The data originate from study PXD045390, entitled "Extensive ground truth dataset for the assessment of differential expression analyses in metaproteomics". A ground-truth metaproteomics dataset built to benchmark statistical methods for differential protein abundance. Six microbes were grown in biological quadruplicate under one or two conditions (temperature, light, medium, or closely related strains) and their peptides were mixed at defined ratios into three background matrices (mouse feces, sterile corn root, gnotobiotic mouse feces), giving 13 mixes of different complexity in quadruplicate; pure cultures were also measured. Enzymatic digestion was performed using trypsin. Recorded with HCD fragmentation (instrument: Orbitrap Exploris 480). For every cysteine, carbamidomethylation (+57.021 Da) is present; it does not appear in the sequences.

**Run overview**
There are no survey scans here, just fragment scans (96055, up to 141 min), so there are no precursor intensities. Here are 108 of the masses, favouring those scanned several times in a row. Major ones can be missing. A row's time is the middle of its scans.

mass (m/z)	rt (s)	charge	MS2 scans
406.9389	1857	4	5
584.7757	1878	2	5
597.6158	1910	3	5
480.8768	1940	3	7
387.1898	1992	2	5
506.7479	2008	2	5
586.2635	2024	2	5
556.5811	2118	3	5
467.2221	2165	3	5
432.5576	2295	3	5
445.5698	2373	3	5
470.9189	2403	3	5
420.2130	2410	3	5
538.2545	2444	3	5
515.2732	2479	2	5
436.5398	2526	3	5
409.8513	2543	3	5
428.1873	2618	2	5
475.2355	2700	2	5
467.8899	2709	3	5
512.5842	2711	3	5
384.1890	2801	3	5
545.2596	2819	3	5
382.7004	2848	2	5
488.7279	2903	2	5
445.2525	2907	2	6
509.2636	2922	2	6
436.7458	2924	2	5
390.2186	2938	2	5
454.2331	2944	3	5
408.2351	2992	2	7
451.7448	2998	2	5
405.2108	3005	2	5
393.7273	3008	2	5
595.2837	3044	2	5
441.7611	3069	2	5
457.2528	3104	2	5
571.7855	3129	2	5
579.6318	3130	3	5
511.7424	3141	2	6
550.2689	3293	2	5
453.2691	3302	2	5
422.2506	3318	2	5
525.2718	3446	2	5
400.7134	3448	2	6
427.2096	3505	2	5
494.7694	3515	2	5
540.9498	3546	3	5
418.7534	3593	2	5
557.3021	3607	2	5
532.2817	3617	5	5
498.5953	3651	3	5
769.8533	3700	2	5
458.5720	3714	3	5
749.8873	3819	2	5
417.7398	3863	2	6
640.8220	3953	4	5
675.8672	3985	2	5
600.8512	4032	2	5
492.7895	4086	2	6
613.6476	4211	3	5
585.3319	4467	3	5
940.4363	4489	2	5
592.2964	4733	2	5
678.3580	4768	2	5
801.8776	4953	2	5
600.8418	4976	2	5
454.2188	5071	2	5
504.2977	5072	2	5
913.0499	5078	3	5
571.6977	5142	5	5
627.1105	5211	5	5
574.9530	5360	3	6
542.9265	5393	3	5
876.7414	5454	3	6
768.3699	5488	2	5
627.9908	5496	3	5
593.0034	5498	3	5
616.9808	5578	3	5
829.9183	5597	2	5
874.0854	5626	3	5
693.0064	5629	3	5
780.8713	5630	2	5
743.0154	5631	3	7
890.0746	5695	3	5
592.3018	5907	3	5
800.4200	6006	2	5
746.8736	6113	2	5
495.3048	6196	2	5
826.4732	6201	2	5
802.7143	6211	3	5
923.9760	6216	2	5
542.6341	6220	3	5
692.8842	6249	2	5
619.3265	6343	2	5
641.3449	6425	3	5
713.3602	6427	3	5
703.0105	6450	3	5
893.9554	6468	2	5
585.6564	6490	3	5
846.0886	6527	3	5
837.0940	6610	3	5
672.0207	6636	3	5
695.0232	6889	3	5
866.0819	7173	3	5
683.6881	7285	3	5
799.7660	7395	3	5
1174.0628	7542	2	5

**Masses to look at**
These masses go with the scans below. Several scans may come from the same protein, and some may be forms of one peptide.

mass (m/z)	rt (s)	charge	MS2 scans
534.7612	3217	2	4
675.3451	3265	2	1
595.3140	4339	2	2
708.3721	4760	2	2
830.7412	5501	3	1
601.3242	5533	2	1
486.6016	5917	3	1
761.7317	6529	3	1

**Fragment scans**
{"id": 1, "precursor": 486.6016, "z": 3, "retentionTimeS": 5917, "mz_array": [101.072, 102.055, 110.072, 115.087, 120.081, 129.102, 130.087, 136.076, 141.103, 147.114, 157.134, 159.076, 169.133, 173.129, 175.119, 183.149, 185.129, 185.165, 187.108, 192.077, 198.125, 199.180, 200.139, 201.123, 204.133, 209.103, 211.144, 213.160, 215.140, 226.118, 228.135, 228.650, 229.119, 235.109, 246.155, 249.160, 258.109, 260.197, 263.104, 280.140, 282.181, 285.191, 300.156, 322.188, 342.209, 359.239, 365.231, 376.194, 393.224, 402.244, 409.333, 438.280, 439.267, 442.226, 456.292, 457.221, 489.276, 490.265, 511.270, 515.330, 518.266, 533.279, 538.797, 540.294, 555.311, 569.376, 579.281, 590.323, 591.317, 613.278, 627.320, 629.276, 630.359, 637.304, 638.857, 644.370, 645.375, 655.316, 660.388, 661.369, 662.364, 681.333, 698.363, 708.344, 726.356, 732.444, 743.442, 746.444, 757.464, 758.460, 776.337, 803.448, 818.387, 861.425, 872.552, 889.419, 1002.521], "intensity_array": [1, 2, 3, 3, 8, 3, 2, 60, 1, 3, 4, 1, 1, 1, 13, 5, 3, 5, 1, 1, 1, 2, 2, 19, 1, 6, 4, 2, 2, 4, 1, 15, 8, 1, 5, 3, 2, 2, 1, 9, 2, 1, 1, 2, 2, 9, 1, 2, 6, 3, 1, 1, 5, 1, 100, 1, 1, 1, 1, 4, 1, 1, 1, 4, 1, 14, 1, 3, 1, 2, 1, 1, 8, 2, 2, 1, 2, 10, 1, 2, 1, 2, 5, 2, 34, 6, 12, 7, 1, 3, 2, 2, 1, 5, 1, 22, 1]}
Candidates, best first:
  AHAIFDAYLPLAR 99%
Ions assigned: 110.072: immonium H; 120.081: immonium F; 136.076: immonium Y; 157.134: int. AI-28; 175.119: y1; 183.149: int. LP-28; 185.129: int. AI; 209.103: b2; 211.144: int. LP; 228.650: y4^2; 235.109: int. AY; 246.155: y2; 263.104: int. FD; 280.140: b3; 282.181: int. PLA; 285.191: y5^2; 322.188: int. HAI; 359.239: y3; 365.231: a4; 393.224: b4; 402.244: y7^2; 438.280: y4-18; 439.267: y4-17; 456.292: y4; 540.294: b5; 569.376: y5; 627.320: a6; 637.304: b6-18; 655.316: b6; 698.363: a7; 708.344: b7-18; 726.356: b7; 732.444: y6; 861.425: a8; 889.419: b8

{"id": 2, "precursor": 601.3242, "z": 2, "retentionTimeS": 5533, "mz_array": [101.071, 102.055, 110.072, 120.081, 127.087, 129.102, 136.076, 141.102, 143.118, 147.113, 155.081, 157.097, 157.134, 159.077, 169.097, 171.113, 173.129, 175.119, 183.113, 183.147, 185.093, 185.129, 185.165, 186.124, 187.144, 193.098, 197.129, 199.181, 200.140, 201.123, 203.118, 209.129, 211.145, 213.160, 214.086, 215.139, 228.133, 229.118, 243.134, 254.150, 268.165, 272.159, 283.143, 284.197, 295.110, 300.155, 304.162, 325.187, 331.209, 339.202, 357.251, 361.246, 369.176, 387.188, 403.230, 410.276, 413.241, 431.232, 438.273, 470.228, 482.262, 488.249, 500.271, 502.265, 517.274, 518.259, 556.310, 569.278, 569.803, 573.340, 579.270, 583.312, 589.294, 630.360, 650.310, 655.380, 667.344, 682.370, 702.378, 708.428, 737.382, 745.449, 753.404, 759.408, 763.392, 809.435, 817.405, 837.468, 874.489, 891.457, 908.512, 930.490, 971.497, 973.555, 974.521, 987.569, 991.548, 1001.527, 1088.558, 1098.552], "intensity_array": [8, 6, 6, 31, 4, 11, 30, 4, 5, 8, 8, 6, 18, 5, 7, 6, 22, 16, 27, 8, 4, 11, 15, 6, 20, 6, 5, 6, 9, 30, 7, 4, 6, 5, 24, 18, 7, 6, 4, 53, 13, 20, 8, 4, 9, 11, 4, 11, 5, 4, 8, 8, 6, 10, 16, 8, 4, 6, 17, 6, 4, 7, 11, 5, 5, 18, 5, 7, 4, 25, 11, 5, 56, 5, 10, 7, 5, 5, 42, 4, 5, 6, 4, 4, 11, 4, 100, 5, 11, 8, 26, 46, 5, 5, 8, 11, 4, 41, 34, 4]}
Candidates, best first:
  LSALDIADVER 99%
Ions assigned: 102.055: immonium E; 157.134: int. AL-28; 159.077: int. SA; 173.129: a2; 175.119: y1; 183.113: b2-18; 185.129: int. AL; 201.123: b2; 229.118: int. LD; 254.150: b3-18; 272.159: b3; 300.155: int. ALD; 304.162: y2; 387.188: int. SALD; 403.230: y3; 413.241: int. ALDI; 482.262: b5-18; 500.271: b5; 518.259: y4; 589.294: y5; 702.378: y6; 817.405: y7; 930.490: y8; 1001.527: y9; 1088.558: y10

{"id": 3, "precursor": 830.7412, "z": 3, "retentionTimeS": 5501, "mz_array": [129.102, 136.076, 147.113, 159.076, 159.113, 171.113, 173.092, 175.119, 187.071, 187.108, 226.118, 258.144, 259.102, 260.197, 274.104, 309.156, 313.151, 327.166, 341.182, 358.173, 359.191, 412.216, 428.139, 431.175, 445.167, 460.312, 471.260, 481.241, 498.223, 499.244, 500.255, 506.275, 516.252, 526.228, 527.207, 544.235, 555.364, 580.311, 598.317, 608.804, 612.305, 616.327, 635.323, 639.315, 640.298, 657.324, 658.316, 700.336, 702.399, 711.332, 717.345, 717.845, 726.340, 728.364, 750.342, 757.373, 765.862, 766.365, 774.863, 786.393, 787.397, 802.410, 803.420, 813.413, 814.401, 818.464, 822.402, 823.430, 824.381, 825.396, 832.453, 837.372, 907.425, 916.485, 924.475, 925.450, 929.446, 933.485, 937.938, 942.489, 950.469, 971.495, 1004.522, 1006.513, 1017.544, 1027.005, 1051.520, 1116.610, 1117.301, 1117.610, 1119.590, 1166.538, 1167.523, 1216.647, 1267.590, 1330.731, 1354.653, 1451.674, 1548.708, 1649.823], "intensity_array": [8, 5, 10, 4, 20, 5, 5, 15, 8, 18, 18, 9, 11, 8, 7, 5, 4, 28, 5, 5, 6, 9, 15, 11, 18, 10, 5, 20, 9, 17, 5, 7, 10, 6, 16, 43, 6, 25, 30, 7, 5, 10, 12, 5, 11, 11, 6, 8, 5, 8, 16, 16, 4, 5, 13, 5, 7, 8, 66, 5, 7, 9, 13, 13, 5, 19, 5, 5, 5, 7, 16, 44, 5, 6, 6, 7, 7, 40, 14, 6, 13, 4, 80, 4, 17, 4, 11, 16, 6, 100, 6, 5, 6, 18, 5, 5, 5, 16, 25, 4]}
Candidates, best first:
  SVATGTVPQTPPSTDTLSDEMTVR 99%
Ions assigned: 159.113: a2; 175.119: y1; 187.108: b2; 258.144: b3; 309.156: y5-18^2; 327.166: int. PQT; 341.182: b4-18; 359.191: b4; 498.223: int. PPSTD; 499.244: b6-18; 506.275: y4; 598.317: b7-18; 616.327: b7; 635.323: y5; 717.345: y13-18^2; 717.845: y13-18^2 isotope; 726.340: y13^2; 750.342: y6; 765.862: y14-18^2; 766.365: y14-17^2; 774.863: y14^2; 823.430: b9-18; 825.396: y15^2; 837.372: y7; 924.475: b10-18; 925.450: b10-17; 929.446: y17-17^2; 937.938: y17^2; 942.489: b10; 950.469: y8; 1051.520: y9; 1119.590: b12-17; 1166.538: y10; 1267.590: y11; 1451.674: y13; 1548.708: y14
Further peaks fit a co-eluting peptide: DASGNVLADGDSVTVIK [z=2] - 147.113: y1; 187.071: b2; 260.197: y2; 274.104: b3; 445.167: b5; 460.312: y4; 544.235: b6; 657.324: b7; 818.464: y8; 933.485: y9; 1004.522: y10; 1117.610: y11

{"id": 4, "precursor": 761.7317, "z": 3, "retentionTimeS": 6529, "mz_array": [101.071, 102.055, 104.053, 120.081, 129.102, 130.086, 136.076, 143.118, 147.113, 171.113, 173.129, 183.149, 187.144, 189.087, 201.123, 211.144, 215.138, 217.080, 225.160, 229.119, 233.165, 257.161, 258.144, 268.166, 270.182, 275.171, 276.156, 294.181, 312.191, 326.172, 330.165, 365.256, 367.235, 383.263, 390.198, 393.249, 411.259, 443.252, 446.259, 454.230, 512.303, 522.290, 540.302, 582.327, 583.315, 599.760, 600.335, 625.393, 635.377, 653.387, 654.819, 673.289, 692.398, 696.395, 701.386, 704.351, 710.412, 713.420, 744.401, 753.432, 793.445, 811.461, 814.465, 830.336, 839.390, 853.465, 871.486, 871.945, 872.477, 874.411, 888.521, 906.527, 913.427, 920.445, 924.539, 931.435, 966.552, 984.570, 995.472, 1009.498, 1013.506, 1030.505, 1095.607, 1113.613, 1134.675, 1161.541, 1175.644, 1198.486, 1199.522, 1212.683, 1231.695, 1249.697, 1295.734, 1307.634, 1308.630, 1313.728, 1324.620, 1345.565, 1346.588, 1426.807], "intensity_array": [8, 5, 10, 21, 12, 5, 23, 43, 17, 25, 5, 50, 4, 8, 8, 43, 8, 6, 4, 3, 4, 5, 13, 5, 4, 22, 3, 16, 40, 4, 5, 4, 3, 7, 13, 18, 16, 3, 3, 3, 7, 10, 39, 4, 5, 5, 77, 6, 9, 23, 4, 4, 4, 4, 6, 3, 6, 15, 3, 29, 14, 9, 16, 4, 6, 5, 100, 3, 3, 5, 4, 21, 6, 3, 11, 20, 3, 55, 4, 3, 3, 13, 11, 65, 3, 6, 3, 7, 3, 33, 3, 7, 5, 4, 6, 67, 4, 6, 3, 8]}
Candidates, best first: none found

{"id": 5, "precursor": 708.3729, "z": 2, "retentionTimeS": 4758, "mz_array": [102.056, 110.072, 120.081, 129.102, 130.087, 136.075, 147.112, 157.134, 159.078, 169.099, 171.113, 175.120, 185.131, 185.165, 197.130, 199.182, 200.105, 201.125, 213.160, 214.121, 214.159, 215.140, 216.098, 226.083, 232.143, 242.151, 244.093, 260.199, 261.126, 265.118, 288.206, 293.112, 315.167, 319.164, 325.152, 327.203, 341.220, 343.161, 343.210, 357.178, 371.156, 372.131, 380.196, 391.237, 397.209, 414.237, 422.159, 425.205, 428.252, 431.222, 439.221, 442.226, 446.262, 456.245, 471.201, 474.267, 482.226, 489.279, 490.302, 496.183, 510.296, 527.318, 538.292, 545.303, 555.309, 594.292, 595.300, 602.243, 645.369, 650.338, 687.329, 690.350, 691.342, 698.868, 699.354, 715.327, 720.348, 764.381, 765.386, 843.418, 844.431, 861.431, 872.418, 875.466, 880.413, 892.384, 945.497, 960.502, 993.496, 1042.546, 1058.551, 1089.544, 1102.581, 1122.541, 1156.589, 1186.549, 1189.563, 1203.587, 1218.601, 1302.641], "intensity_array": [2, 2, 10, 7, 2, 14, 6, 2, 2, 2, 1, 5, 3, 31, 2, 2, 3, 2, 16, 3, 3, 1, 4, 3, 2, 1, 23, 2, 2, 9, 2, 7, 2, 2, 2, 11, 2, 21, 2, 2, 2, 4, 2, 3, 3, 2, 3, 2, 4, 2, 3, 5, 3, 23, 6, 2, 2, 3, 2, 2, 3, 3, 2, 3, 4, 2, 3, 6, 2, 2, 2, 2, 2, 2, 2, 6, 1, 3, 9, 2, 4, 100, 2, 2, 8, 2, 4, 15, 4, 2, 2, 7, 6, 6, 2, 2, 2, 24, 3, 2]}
Candidates, best first:
  IVNEVPNCVMLK 99%
Ions assigned: 102.056: immonium E; 129.102: y1-18; 130.087: y1-17; 147.112: y1; 185.165: a2; 197.130: int. VP; 213.160: b2; 214.121: int. VN; 216.098: int. NE-28; 226.083: int. NE-18; 244.093: int. NE; 260.199: y2; 325.152: int. VNE-18; 327.203: b3; 343.161: int. VNE; 372.131: int. PNC; 391.237: y3; 428.252: a4; 431.222: y7^2; 439.221: b4-17; 442.226: int. VNEV; 456.245: b4; 471.201: int. VPNC; 490.302: y4; 527.318: a5; 538.292: b5-17; 555.309: b5; 602.243: int. PNCVM; 650.338: y5; 715.327: int. PNCVML; 764.381: y6; 861.431: y7; 960.502: y8; 1089.544: y9; 1186.549: y10-17; 1203.587: y10

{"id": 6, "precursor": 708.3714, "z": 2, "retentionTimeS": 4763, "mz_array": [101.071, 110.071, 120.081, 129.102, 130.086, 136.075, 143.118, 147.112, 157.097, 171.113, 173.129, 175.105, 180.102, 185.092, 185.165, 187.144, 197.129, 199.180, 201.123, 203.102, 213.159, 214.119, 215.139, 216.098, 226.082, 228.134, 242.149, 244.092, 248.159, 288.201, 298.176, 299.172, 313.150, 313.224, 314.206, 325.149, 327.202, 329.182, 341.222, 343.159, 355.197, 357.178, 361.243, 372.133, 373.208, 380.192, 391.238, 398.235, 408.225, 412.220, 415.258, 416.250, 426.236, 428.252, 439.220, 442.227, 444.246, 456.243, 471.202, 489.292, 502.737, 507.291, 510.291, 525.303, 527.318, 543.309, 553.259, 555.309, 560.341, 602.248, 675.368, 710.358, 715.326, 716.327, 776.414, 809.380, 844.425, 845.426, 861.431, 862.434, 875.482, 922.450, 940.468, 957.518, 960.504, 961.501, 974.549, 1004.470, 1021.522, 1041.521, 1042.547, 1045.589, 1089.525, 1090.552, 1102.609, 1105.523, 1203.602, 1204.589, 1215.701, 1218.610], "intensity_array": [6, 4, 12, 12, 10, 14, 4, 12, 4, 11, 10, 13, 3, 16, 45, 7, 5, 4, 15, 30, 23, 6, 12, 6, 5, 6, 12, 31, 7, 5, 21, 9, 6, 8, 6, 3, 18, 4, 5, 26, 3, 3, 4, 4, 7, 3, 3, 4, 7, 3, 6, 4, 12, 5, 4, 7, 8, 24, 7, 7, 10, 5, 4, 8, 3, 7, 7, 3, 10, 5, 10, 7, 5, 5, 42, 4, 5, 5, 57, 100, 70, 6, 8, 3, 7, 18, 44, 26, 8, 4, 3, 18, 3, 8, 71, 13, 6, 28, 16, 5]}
Same precursor as scan 5 and at about the same time. Recurring here: that scan's b4, b5, y1, y3, y7, y8, y9 and y10.
Candidates, best first:
  IVNEVPNCVMLK 99%
Ions assigned: 129.102: y1-18; 130.086: y1-17; 147.112: y1; 185.165: a2; 213.159: b2; 327.202: b3; 391.238: y3; 428.252: a4; 439.220: b4-17; 456.243: b4; 527.318: a5; 555.309: b5; 861.431: y7; 960.504: y8; 1089.525: y9; 1203.602: y10

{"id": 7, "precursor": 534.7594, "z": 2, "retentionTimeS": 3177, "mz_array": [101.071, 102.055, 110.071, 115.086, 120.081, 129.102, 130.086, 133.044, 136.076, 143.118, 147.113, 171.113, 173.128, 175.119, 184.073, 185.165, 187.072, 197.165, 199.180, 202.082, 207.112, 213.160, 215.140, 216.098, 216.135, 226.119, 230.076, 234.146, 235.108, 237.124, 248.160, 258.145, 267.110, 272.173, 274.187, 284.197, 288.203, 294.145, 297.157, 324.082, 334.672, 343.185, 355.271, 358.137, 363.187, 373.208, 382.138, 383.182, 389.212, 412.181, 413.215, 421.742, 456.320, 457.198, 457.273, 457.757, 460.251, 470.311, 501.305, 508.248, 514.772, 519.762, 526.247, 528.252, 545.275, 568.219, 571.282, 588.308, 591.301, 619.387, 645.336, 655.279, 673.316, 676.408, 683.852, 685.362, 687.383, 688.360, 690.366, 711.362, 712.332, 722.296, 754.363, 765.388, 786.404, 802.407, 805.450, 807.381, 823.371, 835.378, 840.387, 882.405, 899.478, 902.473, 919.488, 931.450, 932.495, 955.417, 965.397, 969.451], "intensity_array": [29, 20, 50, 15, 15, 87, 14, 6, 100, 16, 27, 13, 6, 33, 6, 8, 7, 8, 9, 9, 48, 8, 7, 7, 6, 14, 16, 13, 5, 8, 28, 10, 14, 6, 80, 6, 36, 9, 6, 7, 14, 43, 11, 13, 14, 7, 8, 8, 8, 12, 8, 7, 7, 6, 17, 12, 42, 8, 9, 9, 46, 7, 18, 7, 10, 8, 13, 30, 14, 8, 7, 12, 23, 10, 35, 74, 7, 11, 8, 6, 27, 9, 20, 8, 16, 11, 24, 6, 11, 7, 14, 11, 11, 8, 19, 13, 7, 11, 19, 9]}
Candidates, best first:
  HEDWPGLSK 90%
Ions assigned: 102.055: immonium E; 110.071: immonium H; 129.102: y1-18; 130.086: y1-17; 147.113: y1; 216.135: y2-18; 234.146: y2; 267.110: b2; 382.138: b3; 501.305: y5; 526.247: precursor-17^2; 568.219: b4; 687.383: y6; 722.296: b6; 802.407: y7; 807.381: a7; 835.378: b7; 931.450: y8
Further peaks fit a co-eluting peptide: KIITYGENPQADVR [z=3] - 175.119: y1; 274.187: y2; 355.271: b3; 456.320: b4; 460.251: y4; 588.308: y5; 619.387: b5; 676.408: b6; 685.362: y6; 805.450: b7; 919.488: b8

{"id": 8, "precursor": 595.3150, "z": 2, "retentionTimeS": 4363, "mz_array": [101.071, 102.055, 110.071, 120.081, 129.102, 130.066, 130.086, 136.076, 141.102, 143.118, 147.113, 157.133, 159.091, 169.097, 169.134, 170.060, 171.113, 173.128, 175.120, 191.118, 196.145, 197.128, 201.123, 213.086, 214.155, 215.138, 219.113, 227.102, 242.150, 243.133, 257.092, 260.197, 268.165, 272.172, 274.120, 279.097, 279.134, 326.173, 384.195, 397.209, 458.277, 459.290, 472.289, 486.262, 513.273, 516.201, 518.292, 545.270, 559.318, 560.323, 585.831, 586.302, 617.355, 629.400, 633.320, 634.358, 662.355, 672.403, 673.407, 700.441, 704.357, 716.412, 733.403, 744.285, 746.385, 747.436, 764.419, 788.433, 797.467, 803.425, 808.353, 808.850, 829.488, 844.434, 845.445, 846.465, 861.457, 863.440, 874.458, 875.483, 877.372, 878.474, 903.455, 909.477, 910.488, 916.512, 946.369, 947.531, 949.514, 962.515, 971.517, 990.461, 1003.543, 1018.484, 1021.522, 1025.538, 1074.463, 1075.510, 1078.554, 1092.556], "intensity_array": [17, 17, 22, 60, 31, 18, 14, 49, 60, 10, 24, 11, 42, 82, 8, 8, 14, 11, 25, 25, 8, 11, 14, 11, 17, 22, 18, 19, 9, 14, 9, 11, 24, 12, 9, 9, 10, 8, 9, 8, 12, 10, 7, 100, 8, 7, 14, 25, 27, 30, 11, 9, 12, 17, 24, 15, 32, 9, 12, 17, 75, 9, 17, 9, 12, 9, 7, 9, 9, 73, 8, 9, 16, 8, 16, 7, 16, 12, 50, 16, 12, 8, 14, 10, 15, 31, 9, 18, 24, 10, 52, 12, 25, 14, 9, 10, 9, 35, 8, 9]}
Candidates, best first:
  FAPAVADEITR 99%
Ions assigned: 102.055: immonium E; 120.081: immonium F; 175.120: y1; 191.118: a2; 219.113: b2; 242.150: int. AVA; 268.165: int. PAV; 518.292: y4; 633.320: y5; 704.357: y6; 803.425: y7; 874.458: y8; 971.517: y9

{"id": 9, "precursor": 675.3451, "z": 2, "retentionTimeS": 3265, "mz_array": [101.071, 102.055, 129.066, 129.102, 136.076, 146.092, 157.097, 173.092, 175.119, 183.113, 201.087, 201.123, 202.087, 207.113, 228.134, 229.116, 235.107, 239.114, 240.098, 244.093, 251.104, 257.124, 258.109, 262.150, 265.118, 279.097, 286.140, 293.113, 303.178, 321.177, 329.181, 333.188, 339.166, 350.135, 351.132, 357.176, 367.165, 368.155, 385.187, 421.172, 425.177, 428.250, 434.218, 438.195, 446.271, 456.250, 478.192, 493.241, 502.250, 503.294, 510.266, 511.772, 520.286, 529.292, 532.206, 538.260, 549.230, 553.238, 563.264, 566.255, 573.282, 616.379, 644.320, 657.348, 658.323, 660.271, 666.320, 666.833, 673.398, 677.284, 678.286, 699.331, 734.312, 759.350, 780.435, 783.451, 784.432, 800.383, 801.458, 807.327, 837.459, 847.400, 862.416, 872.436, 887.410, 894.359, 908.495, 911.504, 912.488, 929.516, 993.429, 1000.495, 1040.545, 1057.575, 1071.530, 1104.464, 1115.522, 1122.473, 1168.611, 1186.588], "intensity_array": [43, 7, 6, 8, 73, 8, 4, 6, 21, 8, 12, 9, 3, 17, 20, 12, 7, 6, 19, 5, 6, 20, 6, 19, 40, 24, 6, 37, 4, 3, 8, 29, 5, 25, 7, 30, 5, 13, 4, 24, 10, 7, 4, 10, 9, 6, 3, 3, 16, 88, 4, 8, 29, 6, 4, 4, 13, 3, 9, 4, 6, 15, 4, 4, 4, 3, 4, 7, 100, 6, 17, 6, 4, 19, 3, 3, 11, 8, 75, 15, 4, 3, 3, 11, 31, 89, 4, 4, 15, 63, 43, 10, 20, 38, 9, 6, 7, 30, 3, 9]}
Candidates, best first:
  YEQQQGIGLASR 99%
Ions assigned: 101.071: immonium Q; 102.055: immonium E; 136.076: immonium Y; 175.119: y1; 240.098: int. EQ-18; 257.124: int. QQ; 258.109: int. EQ; 262.150: y2; 265.118: a2; 293.113: b2; 329.181: int. GLAS; 333.188: y3; 421.172: b3; 446.271: y4; 503.294: y5; 520.286: y10-18^2; 529.292: y10^2; 532.206: b4-17; 549.230: b4; 616.379: y6; 666.833: precursor-17^2; 673.398: y7; 677.284: b5; 734.312: b6; 783.451: y8-18; 784.432: y8-17; 801.458: y8; 847.400: b7; 911.504: y9-18; 912.488: y9-17; 929.516: y9; 1040.545: y10-17; 1057.575: y10; 1168.611: y11-18
Further peaks fit a co-eluting peptide: AGVEVSEDEMQR [z=2] - 129.066: b2; 228.134: b3; 303.178: y2; 357.176: b4; 434.218: y3; 563.264: y4; 678.286: y5; 807.327: y6; 894.359: y7; 993.429: y8; 1122.473: y9

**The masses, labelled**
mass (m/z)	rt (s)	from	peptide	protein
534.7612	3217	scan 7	HEDWPGLSK	Similar to dihydrodipicolinate synthase (Q1MAX6)
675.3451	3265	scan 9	YEQQQGIGLASR	Similar to dihydrodipicolinate synthase (Q1MAX6)
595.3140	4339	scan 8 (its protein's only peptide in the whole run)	FAPAVADEITR	HAD family hydrolase (Q1MII8) (rests on one peptide)
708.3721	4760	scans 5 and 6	IVNEVPNCVMLK	Similar to dihydrodipicolinate synthase (Q1MAX6)
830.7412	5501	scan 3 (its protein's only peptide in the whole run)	SVATGTVPQTPPSTDTLSDEMTVR	Surface antigen domain-containing protein (Q1MKJ5) (rests on one peptide)
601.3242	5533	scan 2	LSALDIADVER	Similar to dihydrodipicolinate synthase (Q1MAX6)
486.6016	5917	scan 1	AHAIFDAYLPLAR	Similar to dihydrodipicolinate synthase (Q1MAX6)
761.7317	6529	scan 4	unassigned	-

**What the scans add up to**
- Scans 1, 2, 5, 6, 7 and 9: 5 peptides of Similar to dihydrodipicolinate synthase (RL4423, Q1MAX6, Rhizobium johnstonii). These scans cover residues 157-177, 240-264 and 286-296 of its 310 residues.